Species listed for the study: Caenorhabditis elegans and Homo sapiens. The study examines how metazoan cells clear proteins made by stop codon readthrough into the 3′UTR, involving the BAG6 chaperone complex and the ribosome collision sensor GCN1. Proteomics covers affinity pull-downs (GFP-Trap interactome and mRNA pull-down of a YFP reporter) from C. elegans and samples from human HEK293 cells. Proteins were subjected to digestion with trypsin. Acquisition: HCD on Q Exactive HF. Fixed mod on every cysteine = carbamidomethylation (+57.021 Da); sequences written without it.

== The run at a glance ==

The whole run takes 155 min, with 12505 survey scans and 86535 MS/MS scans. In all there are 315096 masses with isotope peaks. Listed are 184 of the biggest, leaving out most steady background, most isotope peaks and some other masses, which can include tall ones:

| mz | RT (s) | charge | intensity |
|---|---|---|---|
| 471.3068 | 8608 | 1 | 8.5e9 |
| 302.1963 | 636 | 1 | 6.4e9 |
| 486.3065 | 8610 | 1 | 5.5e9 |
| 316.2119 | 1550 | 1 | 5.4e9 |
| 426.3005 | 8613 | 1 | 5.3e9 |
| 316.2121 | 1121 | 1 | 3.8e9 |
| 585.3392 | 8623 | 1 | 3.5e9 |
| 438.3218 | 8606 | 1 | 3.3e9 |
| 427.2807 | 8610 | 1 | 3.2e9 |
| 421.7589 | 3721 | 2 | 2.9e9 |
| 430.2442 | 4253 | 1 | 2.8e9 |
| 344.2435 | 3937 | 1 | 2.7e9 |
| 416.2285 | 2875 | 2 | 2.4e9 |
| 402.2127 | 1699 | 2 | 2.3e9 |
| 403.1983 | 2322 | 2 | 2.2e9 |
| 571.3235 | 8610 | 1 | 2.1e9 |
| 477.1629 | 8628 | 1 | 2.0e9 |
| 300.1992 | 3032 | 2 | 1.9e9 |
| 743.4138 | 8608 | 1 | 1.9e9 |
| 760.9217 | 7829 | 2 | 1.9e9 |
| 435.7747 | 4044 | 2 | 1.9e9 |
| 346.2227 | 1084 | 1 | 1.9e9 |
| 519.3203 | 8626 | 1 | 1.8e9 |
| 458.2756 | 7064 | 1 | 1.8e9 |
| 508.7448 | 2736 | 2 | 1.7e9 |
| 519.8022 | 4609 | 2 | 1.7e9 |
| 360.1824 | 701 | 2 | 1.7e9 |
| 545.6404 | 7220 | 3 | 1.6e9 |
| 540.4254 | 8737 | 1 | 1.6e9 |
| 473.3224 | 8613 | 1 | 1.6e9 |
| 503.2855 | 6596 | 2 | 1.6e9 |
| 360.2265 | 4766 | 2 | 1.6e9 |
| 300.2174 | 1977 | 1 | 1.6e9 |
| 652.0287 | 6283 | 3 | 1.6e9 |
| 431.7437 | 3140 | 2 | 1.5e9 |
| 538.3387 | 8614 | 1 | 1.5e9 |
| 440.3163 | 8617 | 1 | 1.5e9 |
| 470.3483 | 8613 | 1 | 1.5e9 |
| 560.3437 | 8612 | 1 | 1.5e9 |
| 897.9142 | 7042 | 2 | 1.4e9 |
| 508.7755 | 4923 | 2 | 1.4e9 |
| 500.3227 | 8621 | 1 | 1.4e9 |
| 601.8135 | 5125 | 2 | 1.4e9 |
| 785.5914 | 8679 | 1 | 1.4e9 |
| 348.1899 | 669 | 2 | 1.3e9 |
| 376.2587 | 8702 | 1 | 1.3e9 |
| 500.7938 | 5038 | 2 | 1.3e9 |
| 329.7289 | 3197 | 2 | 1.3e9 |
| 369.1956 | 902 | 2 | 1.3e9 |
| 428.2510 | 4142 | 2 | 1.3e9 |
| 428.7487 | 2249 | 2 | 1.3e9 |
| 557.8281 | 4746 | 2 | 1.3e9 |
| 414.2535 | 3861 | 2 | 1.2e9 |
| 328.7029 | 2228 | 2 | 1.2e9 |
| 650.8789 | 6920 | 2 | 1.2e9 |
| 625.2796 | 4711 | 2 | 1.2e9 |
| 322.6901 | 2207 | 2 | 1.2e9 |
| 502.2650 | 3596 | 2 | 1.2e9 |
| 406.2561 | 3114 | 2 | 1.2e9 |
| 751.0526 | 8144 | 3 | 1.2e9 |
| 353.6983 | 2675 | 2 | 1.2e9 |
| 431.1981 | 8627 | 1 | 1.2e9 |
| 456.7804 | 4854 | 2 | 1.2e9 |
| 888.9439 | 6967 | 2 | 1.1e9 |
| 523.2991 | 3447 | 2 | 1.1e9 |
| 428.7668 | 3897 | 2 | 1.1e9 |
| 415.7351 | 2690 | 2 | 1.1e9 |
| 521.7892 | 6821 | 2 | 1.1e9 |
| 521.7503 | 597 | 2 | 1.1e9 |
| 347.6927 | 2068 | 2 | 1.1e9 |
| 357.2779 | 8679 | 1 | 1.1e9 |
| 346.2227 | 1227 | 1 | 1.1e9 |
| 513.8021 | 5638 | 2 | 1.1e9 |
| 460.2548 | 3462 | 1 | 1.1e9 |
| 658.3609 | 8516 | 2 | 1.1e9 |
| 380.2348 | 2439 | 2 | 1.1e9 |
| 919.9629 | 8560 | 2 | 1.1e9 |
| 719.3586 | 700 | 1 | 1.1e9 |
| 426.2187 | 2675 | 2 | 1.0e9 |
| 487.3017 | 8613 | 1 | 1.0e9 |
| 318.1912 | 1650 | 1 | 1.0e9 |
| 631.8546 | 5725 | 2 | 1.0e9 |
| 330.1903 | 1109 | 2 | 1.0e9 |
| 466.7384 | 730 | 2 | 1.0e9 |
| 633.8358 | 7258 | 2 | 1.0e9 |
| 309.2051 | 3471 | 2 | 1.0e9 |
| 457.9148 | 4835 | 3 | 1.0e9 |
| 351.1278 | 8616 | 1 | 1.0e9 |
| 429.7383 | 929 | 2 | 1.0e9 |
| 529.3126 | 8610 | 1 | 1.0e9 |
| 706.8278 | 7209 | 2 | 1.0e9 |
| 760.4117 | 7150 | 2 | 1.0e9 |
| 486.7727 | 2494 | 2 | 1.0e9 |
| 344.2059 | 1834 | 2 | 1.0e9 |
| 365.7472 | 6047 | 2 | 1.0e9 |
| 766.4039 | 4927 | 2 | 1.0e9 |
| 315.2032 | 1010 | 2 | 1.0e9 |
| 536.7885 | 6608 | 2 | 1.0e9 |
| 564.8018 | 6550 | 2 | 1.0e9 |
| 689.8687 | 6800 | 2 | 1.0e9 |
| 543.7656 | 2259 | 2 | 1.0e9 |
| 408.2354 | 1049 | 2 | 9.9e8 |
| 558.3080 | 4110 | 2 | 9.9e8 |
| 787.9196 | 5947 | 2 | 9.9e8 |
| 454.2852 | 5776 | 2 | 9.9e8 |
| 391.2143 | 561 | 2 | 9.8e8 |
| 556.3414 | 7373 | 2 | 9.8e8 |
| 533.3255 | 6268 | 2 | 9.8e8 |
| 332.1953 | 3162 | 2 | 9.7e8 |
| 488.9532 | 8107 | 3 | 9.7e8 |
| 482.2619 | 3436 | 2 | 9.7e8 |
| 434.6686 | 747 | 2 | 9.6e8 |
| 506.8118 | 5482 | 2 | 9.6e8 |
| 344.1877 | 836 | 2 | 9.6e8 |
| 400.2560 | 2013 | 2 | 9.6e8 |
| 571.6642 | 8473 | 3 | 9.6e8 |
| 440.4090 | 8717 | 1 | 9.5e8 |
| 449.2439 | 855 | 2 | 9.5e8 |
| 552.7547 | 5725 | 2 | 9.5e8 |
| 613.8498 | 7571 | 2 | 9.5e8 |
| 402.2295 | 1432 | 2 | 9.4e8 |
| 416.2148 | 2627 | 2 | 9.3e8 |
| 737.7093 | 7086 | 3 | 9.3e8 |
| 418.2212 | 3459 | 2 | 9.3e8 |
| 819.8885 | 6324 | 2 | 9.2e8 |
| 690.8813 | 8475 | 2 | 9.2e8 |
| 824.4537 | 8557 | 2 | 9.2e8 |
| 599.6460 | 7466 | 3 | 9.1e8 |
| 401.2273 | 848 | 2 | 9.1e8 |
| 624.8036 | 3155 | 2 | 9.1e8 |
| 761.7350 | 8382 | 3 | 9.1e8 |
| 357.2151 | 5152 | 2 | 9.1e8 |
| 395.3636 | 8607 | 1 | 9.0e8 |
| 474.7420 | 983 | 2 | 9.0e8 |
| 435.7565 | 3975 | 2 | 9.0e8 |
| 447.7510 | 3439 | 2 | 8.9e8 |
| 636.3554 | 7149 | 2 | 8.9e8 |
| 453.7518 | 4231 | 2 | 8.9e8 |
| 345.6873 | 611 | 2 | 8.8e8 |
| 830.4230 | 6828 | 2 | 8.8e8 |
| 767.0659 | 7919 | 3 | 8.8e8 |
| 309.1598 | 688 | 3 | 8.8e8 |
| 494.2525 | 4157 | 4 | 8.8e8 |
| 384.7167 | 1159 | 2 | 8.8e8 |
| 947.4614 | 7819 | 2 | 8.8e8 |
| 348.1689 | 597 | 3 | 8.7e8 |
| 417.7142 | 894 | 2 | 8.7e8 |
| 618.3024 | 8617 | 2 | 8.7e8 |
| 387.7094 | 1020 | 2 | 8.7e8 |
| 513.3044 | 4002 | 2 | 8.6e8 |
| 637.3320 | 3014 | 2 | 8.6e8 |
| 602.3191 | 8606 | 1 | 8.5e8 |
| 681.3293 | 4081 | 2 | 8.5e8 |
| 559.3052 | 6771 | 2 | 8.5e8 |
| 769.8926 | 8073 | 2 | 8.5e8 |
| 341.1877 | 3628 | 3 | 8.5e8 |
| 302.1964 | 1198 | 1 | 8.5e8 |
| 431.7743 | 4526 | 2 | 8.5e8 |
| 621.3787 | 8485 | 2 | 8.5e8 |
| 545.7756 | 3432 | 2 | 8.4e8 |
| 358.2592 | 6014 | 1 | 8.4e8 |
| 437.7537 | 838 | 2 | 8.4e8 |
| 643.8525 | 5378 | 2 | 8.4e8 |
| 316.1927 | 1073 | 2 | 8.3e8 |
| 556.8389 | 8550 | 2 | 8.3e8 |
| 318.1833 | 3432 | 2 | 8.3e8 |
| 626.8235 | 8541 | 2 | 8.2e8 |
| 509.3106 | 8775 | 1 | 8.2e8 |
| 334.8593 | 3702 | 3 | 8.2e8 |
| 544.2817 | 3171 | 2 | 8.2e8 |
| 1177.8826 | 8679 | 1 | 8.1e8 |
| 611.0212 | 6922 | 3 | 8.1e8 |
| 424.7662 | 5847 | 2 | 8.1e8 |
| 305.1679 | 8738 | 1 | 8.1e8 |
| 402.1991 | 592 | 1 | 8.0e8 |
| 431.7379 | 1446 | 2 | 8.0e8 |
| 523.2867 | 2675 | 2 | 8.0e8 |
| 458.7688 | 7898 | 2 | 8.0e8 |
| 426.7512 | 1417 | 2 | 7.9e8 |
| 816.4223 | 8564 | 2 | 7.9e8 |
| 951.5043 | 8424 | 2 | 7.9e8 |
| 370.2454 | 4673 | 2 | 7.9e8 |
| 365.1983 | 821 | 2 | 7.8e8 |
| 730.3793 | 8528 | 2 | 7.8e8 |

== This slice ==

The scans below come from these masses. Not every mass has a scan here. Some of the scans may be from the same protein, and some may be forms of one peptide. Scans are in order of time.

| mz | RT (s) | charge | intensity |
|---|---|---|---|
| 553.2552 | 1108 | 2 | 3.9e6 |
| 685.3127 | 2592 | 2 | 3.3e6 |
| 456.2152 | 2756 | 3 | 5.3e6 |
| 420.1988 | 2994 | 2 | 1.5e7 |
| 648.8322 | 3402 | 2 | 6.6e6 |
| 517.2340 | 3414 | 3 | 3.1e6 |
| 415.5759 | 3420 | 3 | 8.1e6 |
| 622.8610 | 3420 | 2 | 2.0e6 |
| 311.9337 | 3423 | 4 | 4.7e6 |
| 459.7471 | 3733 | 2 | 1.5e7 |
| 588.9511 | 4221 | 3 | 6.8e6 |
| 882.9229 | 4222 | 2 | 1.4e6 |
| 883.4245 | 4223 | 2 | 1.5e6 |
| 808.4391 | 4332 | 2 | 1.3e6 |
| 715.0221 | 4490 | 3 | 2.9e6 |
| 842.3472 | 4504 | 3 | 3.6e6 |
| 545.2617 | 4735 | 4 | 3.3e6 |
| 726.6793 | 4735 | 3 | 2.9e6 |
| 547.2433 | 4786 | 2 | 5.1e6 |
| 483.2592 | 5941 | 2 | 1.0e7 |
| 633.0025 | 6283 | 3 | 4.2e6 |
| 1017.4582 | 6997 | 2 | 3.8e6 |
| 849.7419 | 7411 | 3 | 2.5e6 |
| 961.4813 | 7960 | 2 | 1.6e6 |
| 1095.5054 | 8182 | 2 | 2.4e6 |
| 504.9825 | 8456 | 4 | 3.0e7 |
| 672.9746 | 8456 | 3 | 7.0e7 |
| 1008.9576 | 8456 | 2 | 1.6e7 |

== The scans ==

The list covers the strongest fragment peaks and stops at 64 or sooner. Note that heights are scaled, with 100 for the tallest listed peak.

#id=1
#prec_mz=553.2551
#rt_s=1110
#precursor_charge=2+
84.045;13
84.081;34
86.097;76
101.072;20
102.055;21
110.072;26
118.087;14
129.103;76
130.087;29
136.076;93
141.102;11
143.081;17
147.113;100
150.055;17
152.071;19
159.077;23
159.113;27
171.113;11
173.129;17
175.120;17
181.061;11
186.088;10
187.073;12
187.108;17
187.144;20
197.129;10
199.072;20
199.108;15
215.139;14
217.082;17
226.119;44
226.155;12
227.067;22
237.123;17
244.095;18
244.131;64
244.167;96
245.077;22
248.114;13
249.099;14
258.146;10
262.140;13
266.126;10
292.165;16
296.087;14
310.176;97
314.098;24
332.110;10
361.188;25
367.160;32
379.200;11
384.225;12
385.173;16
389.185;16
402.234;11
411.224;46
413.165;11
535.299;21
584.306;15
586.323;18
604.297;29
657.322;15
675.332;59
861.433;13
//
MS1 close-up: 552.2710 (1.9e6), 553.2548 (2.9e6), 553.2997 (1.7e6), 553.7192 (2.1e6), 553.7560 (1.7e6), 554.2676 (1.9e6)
Proposed peptide: EDSVASDGTPK
P(correct): 99%
Peak identities:
mz,ion
84.045,immonium E-H2O
84.081,immonium K-NH3
102.055,a1
129.103,y1-H2O
130.087,y1-NH3
147.113,y1
217.082,a2
226.155,y2-H2O
227.067,b2-H2O
244.167,y2
245.077,b2
258.146,int SVA
314.098,b3-H2O
332.110,b3
384.225,y4-H2O
402.234,y4
413.165,b4-H2O
604.297,y6
657.322,y7-H2O
675.332,y7
861.433,y9

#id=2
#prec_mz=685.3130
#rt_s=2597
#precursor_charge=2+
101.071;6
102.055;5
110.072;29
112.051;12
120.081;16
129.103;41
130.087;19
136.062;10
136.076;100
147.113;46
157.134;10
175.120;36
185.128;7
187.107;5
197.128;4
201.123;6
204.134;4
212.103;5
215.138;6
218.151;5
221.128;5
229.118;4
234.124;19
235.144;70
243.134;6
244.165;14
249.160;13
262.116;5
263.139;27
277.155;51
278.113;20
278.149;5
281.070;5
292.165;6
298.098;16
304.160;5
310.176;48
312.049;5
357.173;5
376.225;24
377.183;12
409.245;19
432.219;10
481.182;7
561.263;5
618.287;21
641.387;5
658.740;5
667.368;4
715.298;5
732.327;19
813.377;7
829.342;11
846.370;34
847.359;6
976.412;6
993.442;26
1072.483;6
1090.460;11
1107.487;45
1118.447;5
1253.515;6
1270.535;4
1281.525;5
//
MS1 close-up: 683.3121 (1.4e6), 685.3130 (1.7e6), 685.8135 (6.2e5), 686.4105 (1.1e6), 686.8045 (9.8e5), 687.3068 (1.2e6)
Proposed peptide: VYNFNNGEQER
P(correct): 99%
Peak identities:
mz,ion
101.071,immonium Q
102.055,immonium E
120.081,immonium F
136.076,immonium Y
175.120,y1
235.144,a2
263.139,b2
278.113,int YN
304.160,y2
377.183,b3
432.219,y3
561.263,y4
618.287,y5
715.298,y6-NH3
732.327,y6
829.342,y7-NH3
846.370,y7
976.412,y8-NH3
993.442,y8
1090.460,y9-NH3
1107.487,y9
1253.515,y10-NH3
1270.535,y10

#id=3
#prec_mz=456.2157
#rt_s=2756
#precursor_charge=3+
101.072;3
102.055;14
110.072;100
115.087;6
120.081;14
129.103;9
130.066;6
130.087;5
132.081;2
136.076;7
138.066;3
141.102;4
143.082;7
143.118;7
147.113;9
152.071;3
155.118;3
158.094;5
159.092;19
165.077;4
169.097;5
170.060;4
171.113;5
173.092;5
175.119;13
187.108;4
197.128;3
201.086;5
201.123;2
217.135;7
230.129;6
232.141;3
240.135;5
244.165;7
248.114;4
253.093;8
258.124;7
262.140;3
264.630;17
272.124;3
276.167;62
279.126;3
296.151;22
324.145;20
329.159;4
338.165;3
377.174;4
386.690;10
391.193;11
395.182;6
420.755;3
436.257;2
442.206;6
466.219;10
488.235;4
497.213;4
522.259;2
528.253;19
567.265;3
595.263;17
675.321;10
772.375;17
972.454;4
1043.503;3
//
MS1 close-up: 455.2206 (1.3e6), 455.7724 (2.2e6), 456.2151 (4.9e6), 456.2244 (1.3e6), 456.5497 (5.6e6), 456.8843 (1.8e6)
Proposed peptide: HWAAEPFHDTR
P(correct): 99%
Peak identities:
mz,ion
102.055,immonium E
110.072,immonium H
115.087,int AA-CO
120.081,immonium F
143.082,int AA
158.094,y1-NH3
159.092,immonium W
173.092,int AE-CO
175.119,y1
201.086,int AE
230.129,int WA-CO
253.093,int HD
258.124,int WA
264.630,y4 2+
272.124,int AAE
276.167,y2
296.151,a2
324.145,b2
329.159,y5-H2O 2+
338.165,y5 2+
377.174,b3-H2O
386.690,y6 2+
391.193,y3
395.182,b3
442.206,y7-H2O 2+
466.219,b4
497.213,int PFHD
528.253,y4
567.265,a5
595.263,b5
675.321,y5
772.375,y6
972.454,y8

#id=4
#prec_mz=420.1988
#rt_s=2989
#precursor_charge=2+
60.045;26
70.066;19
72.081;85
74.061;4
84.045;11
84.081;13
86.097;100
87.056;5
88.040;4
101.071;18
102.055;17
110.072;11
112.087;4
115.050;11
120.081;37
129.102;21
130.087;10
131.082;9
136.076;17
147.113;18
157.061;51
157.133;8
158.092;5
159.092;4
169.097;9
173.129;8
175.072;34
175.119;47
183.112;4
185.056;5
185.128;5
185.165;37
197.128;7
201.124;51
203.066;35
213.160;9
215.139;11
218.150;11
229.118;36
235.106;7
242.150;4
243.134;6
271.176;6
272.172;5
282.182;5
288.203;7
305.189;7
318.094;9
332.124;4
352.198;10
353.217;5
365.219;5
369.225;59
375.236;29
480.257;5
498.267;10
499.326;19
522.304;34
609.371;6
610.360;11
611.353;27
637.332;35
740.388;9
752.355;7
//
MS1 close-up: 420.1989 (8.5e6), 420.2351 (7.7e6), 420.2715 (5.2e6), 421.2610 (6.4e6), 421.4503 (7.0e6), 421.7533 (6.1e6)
Proposed peptide: SDDFSIR
P(correct): 95%
Peak identities:
mz,ion
60.045,a1
86.097,immonium L/I
88.040,immonium D
112.087,immonium R-NH3
120.081,immonium F
158.092,y1-NH3
175.072,a2
175.119,y1
185.056,b2-H2O
203.066,b2
271.176,y2-NH3
288.203,y2
318.094,b3
375.236,y3
522.304,y4
637.332,y5
752.355,y6

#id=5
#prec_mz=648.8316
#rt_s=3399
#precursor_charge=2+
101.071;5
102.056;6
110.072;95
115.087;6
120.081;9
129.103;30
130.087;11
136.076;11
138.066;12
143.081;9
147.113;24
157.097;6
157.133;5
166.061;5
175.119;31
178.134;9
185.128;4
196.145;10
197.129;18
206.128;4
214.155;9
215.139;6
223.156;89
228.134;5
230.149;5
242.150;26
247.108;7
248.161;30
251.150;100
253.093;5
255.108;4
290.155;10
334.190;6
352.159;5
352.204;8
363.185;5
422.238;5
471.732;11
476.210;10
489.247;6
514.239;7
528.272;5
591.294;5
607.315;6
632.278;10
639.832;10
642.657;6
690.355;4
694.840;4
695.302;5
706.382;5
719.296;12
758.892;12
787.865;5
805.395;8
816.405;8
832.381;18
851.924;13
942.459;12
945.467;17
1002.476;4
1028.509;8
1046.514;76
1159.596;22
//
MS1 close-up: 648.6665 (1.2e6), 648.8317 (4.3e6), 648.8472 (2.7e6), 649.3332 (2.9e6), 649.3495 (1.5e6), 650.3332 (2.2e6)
Proposed peptide: HLTILNEGEDR
P(correct): 99%
Peak identities:
mz,ion
102.056,immonium E
110.072,immonium H
175.119,y1
197.129,int LT-H2O
215.139,int LT
223.156,a2
228.134,int LN
251.150,b2
334.190,b3-H2O
476.210,y4
639.832,precursor-H2O 2+
719.296,y6
832.381,y7
945.467,y8
1028.509,y9-H2O
1046.514,y9
1159.596,y10

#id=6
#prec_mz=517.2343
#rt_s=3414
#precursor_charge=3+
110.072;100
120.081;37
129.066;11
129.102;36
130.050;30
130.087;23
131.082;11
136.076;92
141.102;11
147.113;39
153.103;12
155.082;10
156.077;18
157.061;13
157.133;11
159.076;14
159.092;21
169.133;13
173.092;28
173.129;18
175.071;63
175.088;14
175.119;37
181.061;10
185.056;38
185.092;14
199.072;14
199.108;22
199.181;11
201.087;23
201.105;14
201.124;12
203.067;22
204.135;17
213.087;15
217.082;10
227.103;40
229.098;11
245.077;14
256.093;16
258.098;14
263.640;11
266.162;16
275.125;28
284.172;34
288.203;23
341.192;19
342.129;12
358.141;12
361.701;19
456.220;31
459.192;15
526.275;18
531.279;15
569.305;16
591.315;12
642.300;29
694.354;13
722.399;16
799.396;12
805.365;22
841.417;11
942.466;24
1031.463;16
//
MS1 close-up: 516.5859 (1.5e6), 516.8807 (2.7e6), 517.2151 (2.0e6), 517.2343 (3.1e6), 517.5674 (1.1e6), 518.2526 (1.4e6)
Proposed peptide: no reliable match

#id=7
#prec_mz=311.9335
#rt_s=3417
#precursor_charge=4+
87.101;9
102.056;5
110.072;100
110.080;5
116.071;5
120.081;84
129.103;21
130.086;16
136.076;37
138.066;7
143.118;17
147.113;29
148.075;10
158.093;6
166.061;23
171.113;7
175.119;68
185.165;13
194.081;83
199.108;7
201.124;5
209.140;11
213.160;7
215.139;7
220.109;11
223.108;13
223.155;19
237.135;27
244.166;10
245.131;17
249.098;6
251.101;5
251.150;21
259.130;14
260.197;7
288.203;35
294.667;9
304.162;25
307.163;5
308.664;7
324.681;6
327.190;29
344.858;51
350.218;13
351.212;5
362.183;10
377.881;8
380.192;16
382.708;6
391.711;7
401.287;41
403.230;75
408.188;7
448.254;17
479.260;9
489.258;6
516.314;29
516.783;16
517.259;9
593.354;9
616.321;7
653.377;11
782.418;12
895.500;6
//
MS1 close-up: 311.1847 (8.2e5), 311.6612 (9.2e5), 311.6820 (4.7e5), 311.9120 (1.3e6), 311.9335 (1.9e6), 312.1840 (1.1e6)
Proposed peptide: IVHLEHIVER
P(correct): 99%
Peak identities:
mz,ion
102.056,immonium E
110.072,immonium H
158.093,y1-NH3
175.119,y1
185.165,a2
209.140,int VH-CO
213.160,b2
223.155,int HL-CO
237.135,int VH
251.150,int HL
304.162,y2
327.190,y5 2+
344.858,y8 3+
350.218,b3
362.183,int HLE-H2O
377.881,y9 3+
380.192,int HLE
382.708,y6-H2O 2+
391.711,y6 2+
403.230,y3
448.254,y7 2+
479.260,int VHLE
516.314,y4
516.783,y8 2+
653.377,y5
782.418,y6
895.500,y7

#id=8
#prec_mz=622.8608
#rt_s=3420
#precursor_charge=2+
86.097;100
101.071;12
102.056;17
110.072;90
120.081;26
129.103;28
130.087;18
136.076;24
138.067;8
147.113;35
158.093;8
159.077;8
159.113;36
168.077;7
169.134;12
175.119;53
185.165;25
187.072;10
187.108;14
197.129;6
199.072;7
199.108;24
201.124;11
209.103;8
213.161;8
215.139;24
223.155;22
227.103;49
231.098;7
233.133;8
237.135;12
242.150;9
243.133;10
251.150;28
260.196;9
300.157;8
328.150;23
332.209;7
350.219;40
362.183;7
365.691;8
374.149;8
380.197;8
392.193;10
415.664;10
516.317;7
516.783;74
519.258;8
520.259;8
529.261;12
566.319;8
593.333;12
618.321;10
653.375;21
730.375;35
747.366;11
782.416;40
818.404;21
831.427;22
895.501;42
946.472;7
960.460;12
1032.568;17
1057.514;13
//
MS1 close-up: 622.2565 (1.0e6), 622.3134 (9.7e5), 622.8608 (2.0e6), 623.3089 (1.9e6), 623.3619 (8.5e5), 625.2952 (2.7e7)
The same neutral mass as scan 7, in a different charge state and at about the same time. Recurring here: scan 7's b2, b3, y1, y4, y5, y6, y7 and y8 2+.
Proposed peptide: IVHLEHIVER
P(correct): 99%
Peak identities:
mz,ion
86.097,immonium L/I
102.056,immonium E
110.072,immonium H
158.093,y1-NH3
175.119,y1
185.165,a2
213.161,b2
215.139,int LE-CO
223.155,int HL-CO
237.135,int VH
243.133,int LE
251.150,int HL
332.209,b3-H2O
350.219,b3
362.183,int HLE-H2O
380.197,int HLE
516.317,y4
516.783,y8 2+
566.319,y9 2+
653.375,y5
782.416,y6
895.501,y7
1032.568,y8

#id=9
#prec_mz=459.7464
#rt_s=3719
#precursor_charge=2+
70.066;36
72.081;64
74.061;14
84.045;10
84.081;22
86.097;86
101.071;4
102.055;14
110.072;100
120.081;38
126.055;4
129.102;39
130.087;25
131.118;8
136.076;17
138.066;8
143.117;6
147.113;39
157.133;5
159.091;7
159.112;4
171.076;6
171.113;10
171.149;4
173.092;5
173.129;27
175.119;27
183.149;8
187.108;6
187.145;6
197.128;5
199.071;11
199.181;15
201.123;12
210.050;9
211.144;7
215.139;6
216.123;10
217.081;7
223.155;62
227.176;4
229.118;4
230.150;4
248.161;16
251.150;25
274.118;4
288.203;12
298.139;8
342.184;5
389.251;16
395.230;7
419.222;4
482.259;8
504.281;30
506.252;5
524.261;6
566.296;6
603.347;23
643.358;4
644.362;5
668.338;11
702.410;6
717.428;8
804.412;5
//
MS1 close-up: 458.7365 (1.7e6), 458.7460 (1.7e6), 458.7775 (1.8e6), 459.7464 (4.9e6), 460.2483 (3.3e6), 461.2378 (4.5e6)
Proposed peptide: HIWSFTK
P(correct): 99%
Peak identities:
mz,ion
74.061,immonium T
84.081,immonium K-NH3
86.097,immonium L/I
110.072,immonium H
120.081,immonium F
129.102,y1-H2O
130.087,y1-NH3
147.113,y1
159.091,immonium W
223.155,a2
230.150,y2-H2O
248.161,y2
251.150,b2
274.118,int WS
395.230,y3
419.222,b3-H2O
482.259,y4
506.252,b4-H2O
524.261,b4
668.338,y5

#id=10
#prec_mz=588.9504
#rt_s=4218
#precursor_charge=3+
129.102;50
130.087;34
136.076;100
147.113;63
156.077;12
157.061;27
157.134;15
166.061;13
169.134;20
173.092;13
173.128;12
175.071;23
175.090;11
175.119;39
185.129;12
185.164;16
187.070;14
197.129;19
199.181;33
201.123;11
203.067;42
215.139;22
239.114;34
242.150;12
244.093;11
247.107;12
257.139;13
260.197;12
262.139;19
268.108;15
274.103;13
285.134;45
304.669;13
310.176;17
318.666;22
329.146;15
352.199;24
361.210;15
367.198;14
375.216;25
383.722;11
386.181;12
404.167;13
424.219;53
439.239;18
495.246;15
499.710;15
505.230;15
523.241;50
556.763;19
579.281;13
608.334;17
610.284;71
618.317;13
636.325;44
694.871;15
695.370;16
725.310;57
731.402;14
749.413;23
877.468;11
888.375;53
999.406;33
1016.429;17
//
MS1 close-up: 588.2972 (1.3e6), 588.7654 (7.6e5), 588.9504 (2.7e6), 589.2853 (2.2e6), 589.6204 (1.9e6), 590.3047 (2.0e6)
Proposed peptide: FHTHLLQYDGEGGYK
P(correct): 99%
Peak identities:
mz,ion
129.102,y1-H2O
130.087,y1-NH3
136.076,immonium Y
147.113,y1
187.070,int GE
239.114,int HT
242.150,int LQ
244.093,int GEG
257.139,a2
285.134,b2
310.176,y2
318.666,b5 2+
352.199,int THL
367.198,y3
386.181,b3
424.219,y4
439.239,b7 2+
495.246,a4
499.710,y9-H2O 2+
505.230,b4-H2O
523.241,b4
608.334,a5
610.284,y6
618.317,b5-H2O
636.325,b5
725.310,y7
731.402,b6-H2O
749.413,b6
877.468,b7
888.375,y8
999.406,y9-NH3
1016.429,y9

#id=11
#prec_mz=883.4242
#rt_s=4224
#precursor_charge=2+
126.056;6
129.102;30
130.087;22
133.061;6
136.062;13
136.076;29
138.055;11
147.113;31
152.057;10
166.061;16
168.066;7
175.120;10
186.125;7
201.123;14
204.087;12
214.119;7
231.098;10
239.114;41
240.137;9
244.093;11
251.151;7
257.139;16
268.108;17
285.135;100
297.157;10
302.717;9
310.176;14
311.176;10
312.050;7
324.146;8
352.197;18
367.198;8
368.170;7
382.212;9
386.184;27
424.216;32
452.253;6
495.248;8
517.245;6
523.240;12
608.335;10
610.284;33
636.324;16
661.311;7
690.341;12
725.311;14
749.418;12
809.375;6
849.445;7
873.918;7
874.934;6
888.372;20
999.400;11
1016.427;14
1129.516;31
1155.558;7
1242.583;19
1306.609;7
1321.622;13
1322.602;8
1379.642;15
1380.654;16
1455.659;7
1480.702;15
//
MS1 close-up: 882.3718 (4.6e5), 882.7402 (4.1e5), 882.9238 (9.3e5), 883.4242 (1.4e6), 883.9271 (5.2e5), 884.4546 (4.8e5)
Proposed peptide: FHTHLLQYDGEGGYK at M+1
P(correct): 99%
Peak identities:
mz,ion
129.102,y1-H2O
130.087,y1-NH3
136.076,immonium Y
147.113,y1
239.114,int HT
244.093,int GEG
251.151,int HL
257.139,a2
285.135,b2
310.176,y2
352.197,int THL
367.198,y3
368.170,b3-H2O
386.184,b3
424.216,y4
495.248,a4
523.240,b4
610.284,y6
636.324,b5
690.341,y12 2+
725.311,y7
749.418,b6
809.375,y14 2+
873.918,precursor-H2O 2+
888.372,y8
999.400,y9-NH3
1016.427,y9
1129.516,y10
1155.558,b9
1242.583,y11
1379.642,y12
1380.654,b12-H2O
1455.659,b13
1480.702,y13

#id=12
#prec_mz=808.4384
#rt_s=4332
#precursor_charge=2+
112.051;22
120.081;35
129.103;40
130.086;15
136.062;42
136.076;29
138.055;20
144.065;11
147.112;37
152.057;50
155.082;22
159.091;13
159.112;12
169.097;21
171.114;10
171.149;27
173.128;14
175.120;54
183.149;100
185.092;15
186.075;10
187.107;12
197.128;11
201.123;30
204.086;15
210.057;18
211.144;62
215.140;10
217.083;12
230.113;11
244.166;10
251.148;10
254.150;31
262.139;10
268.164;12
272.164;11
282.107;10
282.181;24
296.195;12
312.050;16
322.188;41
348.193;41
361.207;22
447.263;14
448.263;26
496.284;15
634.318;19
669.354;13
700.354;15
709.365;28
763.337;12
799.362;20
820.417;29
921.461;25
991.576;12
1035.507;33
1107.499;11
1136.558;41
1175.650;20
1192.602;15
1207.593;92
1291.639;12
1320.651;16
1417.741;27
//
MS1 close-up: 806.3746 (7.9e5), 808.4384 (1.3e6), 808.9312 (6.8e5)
Proposed peptide: VVPIATNTSVSSSTPR
P(correct): 99%
Peak identities:
mz,ion
171.149,a2
175.120,y1
282.181,int PIA
296.195,b3
634.318,y6
700.354,y14-H2O 2+
709.365,y14 2+
820.417,y8
921.461,y9
1035.507,y10
1136.558,y11
1207.593,y12
1320.651,y13
1417.741,y14

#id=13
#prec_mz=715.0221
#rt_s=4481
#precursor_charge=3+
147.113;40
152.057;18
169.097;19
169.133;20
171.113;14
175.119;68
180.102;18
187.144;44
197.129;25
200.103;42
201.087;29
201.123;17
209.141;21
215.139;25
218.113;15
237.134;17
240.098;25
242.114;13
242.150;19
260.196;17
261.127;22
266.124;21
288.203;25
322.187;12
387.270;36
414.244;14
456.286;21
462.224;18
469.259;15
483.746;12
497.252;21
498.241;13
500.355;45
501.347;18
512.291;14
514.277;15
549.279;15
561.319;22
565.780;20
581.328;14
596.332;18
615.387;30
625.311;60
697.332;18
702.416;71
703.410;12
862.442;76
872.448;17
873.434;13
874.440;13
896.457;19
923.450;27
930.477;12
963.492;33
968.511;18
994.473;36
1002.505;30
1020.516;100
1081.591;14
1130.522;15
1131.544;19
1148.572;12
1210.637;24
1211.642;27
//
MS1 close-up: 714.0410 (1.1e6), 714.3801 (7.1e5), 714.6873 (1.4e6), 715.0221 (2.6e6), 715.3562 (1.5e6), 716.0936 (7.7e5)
Proposed peptide: IM(+15.99)VHQPSGGAQGTCSDIVIR at M+1
P(correct): 98%
Peak identities:
mz,ion
175.119,y1
197.129,b2-CH4SO
200.103,int AQ
209.141,int VH-CO
237.134,int VH
242.114,int PSG
261.127,b2
266.124,int HQ
288.203,y2
387.270,y3
462.224,b9 2+
469.259,a4
497.252,b4
500.355,y4
565.780,y10-H2O 2+
615.387,y5
625.311,b5
702.416,y6
862.442,y7
923.450,b9
930.477,b10-CH4SO
963.492,y8
994.473,b10
1002.505,y9-H2O
1020.516,y9
1131.544,y10-NH3
1148.572,y10

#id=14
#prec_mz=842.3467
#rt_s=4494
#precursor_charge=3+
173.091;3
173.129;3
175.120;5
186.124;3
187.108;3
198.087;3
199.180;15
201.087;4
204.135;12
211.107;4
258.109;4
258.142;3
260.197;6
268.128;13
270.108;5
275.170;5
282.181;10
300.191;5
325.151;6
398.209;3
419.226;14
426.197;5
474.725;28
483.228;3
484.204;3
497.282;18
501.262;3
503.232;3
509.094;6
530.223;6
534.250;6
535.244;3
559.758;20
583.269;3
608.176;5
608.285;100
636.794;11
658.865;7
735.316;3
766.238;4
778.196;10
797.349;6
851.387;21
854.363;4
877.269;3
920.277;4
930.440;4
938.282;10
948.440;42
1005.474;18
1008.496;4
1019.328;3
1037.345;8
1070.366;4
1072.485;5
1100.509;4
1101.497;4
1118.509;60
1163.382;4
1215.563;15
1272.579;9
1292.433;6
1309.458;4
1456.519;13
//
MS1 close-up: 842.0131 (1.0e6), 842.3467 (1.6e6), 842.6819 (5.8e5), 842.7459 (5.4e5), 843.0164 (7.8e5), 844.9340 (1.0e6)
Proposed peptide: no confident match

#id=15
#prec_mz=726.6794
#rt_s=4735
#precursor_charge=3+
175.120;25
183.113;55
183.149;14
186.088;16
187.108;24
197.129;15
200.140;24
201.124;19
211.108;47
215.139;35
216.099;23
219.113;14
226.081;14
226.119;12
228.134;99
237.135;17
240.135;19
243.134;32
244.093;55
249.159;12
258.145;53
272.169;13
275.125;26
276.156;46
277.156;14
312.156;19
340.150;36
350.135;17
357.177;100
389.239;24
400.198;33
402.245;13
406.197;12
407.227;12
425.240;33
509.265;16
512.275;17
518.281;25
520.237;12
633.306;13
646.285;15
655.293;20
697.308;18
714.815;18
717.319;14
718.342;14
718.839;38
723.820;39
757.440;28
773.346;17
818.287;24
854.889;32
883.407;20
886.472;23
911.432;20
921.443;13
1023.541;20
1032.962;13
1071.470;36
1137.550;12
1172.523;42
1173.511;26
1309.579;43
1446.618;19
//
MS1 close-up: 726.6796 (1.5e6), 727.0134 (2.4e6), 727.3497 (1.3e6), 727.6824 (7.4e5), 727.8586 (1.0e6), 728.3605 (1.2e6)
Proposed peptide: LNEIYVHHTGMSYDEIEK
P(correct): 99%
Peak identities:
mz,ion
200.140,a2
211.108,b2-NH3
215.139,int EI-CO
216.099,int NE-CO
226.081,int NE-H2O
228.134,b2
237.135,int VH
243.134,int EI
244.093,int NE
249.159,int IY-CO
258.145,y2-H2O
275.125,int HH
276.156,y2
277.156,int IY
340.150,b3-NH3
357.177,b3
389.239,y3
400.198,int YVH
406.197,int EIY
518.281,y4
520.237,int NEIY
633.306,y5
646.285,y11-H2O 2+
655.293,y11 2+
714.815,y12-H2O 2+
723.820,y12 2+
854.889,y14 2+
883.407,y7
911.432,y15 2+
1032.962,y17 2+
1071.470,y9
1172.523,y10
1309.579,y11
1446.618,y12

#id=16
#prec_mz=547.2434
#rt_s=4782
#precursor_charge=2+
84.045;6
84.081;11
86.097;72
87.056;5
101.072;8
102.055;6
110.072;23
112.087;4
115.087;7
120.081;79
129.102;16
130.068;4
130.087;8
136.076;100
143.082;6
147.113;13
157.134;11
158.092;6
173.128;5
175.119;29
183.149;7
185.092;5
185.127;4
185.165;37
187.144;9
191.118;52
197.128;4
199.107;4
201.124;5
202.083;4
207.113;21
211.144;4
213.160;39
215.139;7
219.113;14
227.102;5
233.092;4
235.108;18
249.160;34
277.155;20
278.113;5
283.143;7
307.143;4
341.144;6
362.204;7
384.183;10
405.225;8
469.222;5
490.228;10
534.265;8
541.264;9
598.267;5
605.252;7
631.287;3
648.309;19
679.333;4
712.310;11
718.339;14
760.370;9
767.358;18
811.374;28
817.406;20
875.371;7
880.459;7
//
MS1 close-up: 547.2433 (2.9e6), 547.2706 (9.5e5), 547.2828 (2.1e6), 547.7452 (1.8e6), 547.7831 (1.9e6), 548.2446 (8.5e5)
Proposed peptide: AFYNEFM(+15.99)R
P(correct): 80%
Peak identities:
mz,ion
84.045,immonium E-H2O
87.056,immonium N
102.055,immonium E
112.087,immonium R-NH3
120.081,immonium F
136.076,immonium Y
158.092,y1-NH3
175.119,y1
191.118,a2
219.113,b2
405.225,y3-CH4SO
469.222,y3
534.265,y4-CH4SO
598.267,y4
648.309,y5-CH4SO
712.310,y5
811.374,y6-CH4SO
875.371,y6

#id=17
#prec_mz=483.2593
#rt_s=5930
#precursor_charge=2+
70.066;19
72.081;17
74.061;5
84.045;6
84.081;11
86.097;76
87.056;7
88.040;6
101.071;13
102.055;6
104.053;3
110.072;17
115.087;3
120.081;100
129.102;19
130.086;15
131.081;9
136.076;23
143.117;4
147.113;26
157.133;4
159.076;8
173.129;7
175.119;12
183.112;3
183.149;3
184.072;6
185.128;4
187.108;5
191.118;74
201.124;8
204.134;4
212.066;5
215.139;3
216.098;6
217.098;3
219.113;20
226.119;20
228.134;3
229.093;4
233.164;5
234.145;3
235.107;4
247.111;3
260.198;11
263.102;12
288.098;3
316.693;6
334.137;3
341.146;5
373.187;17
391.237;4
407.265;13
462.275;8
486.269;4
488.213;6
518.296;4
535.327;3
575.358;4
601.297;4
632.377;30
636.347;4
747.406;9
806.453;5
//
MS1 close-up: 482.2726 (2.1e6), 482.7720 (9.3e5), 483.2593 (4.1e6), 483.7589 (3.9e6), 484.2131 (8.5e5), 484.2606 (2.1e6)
Proposed peptide: AFDPQFLK
P(correct): 99%
Peak identities:
mz,ion
70.066,immonium P
84.045,immonium Q-NH3
84.081,immonium K-NH3
86.097,immonium L/I
88.040,immonium D
101.071,immonium Q
120.081,immonium F
129.102,y1-H2O
130.086,y1-NH3
147.113,y1
191.118,a2
219.113,b2
226.119,int PQ
235.107,int FD-CO
260.198,y2
263.102,int FD
316.693,y5 2+
334.137,b3
341.146,int DPQ
373.187,int PQF
407.265,y3
486.269,int PQFL
488.213,int FDPQ
518.296,y4-NH3
535.327,y4
632.377,y5
747.406,y6

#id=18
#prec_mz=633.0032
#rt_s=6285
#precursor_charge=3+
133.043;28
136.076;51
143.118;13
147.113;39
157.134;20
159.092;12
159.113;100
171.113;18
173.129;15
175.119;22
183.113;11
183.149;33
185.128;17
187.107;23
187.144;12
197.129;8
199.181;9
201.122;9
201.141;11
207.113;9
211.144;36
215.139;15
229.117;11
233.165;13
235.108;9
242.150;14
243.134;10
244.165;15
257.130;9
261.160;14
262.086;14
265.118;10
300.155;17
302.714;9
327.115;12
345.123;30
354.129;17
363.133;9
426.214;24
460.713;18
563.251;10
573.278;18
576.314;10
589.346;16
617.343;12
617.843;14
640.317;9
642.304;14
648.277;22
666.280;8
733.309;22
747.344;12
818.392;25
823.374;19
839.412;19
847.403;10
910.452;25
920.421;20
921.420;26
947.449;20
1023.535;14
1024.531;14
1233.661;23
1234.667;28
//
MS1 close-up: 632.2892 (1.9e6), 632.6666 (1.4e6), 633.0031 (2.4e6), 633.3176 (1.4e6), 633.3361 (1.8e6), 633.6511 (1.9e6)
Proposed peptide: SVCTTLPLLAAQQEHAR at M+2
P(correct): 90%
Peak identities:
mz,ion
133.043,immonium C(cam)
159.113,a2
175.119,y1
187.107,b2
345.123,int CTT-H2O
363.133,int CTT
617.343,y11 2+
617.843,y11 2+ isotope
640.317,y5
839.412,y7
910.452,y8
1023.535,y9
1024.531,y9 isotope
1233.661,y11
1234.667,y11 isotope

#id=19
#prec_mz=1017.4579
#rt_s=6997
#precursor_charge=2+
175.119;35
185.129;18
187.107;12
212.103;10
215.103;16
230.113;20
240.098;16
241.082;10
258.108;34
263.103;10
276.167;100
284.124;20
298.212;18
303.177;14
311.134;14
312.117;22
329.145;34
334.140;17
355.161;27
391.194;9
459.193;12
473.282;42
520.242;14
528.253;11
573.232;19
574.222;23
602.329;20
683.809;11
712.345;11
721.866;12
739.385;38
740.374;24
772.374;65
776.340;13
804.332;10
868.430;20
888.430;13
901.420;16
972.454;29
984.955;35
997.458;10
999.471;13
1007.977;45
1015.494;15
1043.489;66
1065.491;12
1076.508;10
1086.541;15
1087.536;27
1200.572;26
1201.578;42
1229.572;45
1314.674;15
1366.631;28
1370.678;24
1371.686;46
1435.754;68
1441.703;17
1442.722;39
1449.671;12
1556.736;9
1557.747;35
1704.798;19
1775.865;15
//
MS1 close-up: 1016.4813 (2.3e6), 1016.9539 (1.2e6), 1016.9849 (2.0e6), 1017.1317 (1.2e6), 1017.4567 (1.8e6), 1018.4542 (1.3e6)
Proposed peptide: DVSAFM(+15.99)HWAAEPFHDTR at M+1
P(correct): 99%
Peak identities:
mz,ion
175.119,y1
187.107,a2
215.103,b2
276.167,y2
284.124,b3-H2O
355.161,b4-H2O
391.194,y3
520.242,b5
528.253,y4
772.374,y6
776.340,a7
804.332,b7
901.420,y7
972.454,y8
984.955,precursor-CH4SO 2+
997.458,b9-CH4SO
1043.489,y9
1229.572,y10
1366.631,y11
1449.671,y12-CH4SO

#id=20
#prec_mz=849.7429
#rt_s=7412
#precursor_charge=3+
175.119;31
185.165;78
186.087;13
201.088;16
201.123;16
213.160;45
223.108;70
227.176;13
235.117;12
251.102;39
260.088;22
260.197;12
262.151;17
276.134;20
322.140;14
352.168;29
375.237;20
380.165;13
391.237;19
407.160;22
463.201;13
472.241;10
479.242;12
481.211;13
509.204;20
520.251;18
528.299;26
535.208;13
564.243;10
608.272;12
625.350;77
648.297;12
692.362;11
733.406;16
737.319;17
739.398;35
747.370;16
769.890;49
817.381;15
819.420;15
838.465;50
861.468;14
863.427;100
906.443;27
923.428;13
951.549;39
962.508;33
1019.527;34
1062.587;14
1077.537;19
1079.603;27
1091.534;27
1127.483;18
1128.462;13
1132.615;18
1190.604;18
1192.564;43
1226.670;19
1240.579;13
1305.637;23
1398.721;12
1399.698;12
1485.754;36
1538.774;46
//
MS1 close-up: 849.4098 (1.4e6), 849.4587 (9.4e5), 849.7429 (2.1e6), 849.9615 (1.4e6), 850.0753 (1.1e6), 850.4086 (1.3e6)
Proposed peptide: NAIEHETQM(+15.99)GLIDDTQNMILSR at M+2
P(correct): 99%
Peak identities:
mz,ion
175.119,y1
186.087,b2
262.151,y2
375.237,y3
564.243,b10 2+
733.406,y6
861.468,y7
923.428,b8
962.508,y8
1077.537,y9
1127.483,b10
1192.564,y10
1240.579,b11
1305.637,y11

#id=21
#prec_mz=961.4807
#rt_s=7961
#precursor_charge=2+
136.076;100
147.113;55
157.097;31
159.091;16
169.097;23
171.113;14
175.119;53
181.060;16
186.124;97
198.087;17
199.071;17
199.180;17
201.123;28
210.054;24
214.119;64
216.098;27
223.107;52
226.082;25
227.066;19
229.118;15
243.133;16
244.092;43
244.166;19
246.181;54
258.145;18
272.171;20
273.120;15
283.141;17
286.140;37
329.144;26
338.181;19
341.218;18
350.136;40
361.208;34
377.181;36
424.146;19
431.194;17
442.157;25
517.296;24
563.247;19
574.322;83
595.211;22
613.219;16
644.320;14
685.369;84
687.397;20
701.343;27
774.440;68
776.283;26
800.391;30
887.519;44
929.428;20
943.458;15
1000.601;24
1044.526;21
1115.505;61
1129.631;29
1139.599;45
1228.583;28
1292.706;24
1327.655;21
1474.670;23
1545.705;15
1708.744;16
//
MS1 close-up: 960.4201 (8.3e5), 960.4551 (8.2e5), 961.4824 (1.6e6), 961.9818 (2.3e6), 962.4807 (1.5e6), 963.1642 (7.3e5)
Proposed peptide: QDNTGNYEILSIGGVDVK
P(correct): 99%
Peak identities:
mz,ion
136.076,immonium Y
147.113,y1
214.119,int GGV
216.098,a2
226.082,b2-H2O
227.066,b2-NH3
244.092,b2
246.181,y2
258.145,int SIG
273.120,int NTG
329.144,int GGVD
361.208,y3
442.157,b4-NH3
517.296,y5
574.322,y6
613.219,b6-NH3
687.397,y7
774.440,y8
776.283,b7-NH3
887.519,y9
1000.601,y10
1129.631,y11
1292.706,y12

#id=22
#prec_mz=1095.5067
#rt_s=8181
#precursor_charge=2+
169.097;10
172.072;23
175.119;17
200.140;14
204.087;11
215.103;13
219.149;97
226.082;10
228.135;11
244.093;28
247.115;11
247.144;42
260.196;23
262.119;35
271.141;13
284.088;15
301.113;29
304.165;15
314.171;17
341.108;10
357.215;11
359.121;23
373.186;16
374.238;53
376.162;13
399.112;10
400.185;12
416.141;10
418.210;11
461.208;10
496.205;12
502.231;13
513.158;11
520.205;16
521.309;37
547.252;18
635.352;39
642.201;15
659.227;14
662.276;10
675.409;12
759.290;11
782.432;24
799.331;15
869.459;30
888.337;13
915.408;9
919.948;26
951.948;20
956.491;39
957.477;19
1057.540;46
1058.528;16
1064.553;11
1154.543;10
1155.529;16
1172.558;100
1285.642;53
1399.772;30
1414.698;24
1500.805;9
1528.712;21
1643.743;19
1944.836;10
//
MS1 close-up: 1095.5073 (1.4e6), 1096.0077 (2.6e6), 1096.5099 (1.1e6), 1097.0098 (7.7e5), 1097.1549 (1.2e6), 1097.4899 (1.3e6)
Proposed peptide: FVGNEDNEIDTSSFNFNIK
P(correct): 99%
Peak identities:
mz,ion
172.072,int GN
200.140,int NI-CO
219.149,a2
226.082,int NE-H2O
228.135,int NI
244.093,int NE
247.144,b2
260.196,y2
262.119,int FN
271.141,int VGN
301.113,int GNE
304.165,b3
341.108,int NED-H2O
357.215,y3-NH3
359.121,int NED
374.238,y3
376.162,int NFN
400.185,int VGNE
416.141,int GNED
418.210,b4
521.309,y4
547.252,b5
635.352,y5
662.276,b6
759.290,b7-NH3
782.432,y6
869.459,y7
888.337,b8-NH3
956.491,y8
1057.540,y9
1154.543,y10-H2O
1155.529,y10-NH3
1172.558,y10
1285.642,y11
1414.698,y12
1528.712,y13
1643.743,y14

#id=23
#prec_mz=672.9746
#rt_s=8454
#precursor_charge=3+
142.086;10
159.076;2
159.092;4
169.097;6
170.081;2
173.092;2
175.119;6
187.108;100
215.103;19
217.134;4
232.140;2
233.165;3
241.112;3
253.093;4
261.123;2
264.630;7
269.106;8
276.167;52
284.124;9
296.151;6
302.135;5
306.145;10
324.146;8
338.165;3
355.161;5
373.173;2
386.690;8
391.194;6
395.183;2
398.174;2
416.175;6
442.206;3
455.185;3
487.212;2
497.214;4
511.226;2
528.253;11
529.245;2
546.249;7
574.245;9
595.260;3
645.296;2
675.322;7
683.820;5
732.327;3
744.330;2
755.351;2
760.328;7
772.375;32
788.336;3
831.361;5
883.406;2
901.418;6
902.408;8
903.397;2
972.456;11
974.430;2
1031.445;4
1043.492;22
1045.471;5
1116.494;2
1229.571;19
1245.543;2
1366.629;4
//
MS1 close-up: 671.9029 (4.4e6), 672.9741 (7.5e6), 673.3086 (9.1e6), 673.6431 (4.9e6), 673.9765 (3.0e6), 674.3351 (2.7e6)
Compared with scan 3, the neutral mass is about 650.28 Da heavier. The peaks in common include scan 3's y3, y4, y4 2+, y5, y5 2+, y6, y6 2+ and y8. Moved by the same mass: that scan's b4 to 1116.494 (b10 here), b5 to 1245.543 (b11 here).
Proposed peptide: DVSAFMHWAAEPFHDTR
P(correct): 99%
Peak identities:
mz,ion
159.076,int SA
159.092,immonium W
175.119,y1
187.108,a2
215.103,b2
241.112,int MH-CO
253.093,int HD
264.630,y4 2+
269.106,int MH
276.167,y2
284.124,b3-H2O
296.151,int HW-CO
302.135,b3
306.145,int SAF
324.146,int HW
338.165,y5 2+
355.161,b4-H2O
373.173,b4
386.690,y6 2+
391.194,y3
395.183,int HWA
416.175,int FMH
442.206,y7-H2O 2+
455.185,int MHW
487.212,int AFMH
497.214,int PFHD
511.226,y4-NH3
528.253,y4
675.322,y5
683.820,y11 2+
755.351,y6-NH3
772.375,y6
788.336,b7
883.406,y7-H2O
901.418,y7
972.456,y8
1043.492,y9
1116.494,b10
1229.571,y10
1245.543,b11
1366.629,y11

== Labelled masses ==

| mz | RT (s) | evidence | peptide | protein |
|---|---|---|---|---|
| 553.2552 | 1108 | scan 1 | EDSVASDGTPK | pmp-4 |
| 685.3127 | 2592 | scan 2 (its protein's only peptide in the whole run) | VYNFNNGEQER | flor-1 (rests on one peptide) |
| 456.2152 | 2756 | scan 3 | HWAAEPFHDTR | cyc-1 |
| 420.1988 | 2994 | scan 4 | SDDFSIR | C14B1.3 |
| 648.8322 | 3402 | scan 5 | HLTILNEGEDR | C14B1.3 |
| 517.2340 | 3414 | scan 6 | not assigned | - |
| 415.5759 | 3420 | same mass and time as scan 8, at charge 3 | IVHLEHIVER | pmp-4 |
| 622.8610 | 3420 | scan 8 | IVHLEHIVER | pmp-4 |
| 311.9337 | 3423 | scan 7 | IVHLEHIVER | pmp-4 |
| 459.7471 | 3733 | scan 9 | HIWSFTK | cyc-1 |
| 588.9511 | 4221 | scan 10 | FHTHLLQYDGEGGYK | pmp-4 |
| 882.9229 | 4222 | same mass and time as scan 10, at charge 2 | FHTHLLQYDGEGGYK | pmp-4 |
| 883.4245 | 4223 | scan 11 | FHTHLLQYDGEGGYK at M+1 | pmp-4 |
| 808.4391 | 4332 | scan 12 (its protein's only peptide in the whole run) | VVPIATNTSVSSSTPR | pap-1 (rests on one peptide) |
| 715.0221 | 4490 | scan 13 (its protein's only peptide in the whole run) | IM(+15.99)VHQPSGGAQGTCSDIVIR at M+1 | clpp-1 (rests on one peptide) |
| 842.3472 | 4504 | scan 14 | not assigned | - |
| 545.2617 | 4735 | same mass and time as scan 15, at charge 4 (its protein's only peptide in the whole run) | LNEIYVHHTGMSYDEIEK | clpp-1 (rests on one peptide) |
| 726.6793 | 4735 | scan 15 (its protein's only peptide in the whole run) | LNEIYVHHTGMSYDEIEK | clpp-1 (rests on one peptide) |
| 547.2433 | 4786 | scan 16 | AFYNEFM(+15.99)R (uncertain) | R53.4, if the peptide is right |
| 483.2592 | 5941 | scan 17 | AFDPQFLK | pmp-4 |
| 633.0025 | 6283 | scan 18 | SVCTTLPLLAAQQEHAR at M+2 | pals-4 |
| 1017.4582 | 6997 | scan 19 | DVSAFM(+15.99)HWAAEPFHDTR at M+1 | cyc-1 |
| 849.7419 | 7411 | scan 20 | NAIEHETQM(+15.99)GLIDDTQNMILSR at M+2 | pals-4 |
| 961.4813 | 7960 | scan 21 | QDNTGNYEILSIGGVDVK | metl-13 |
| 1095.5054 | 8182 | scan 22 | FVGNEDNEIDTSSFNFNIK | C14B1.3 |
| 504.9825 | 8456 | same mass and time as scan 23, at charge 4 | DVSAFMHWAAEPFHDTR | cyc-1 |
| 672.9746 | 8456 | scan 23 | DVSAFMHWAAEPFHDTR | cyc-1 |
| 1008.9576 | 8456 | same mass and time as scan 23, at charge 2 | DVSAFMHWAAEPFHDTR | cyc-1 |

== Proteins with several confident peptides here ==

- Scans 1, 7, 8, 10, 11 and 17: 4 peptides of ABC transporter domain-containing protein (pmp-4, O45730). These scans cover residues 52-62, 68-75, 576-585 and 660-674 of its 734 residues.
- Scans 3, 9, 19 and 23: 3 peptides of Cytochrome c domain-containing protein (cyc-1, Q18853). These scans cover residues 221-237 and 261-267 of its 285 residues.
- Scans 4, 5 and 22: 3 peptides of F-box domain-containing protein (C14B1.3, Q17962). These scans cover residues 91-109, 143-149 and 285-295 of its 384 residues.
- Scans 13 and 15: 2 peptides of ATP-dependent Clp protease proteolytic subunit 1, mitochondrial (clpp-1, Q27539). These scans cover residues 142-161 and 172-189 of its 221 residues.
- Scans 18 and 20: 2 peptides of Protein containing ALS2cr12 (ALS2CR12) signature (pals-4, O45256). These scans cover residues 166-187 and 292-308 of its 351 residues.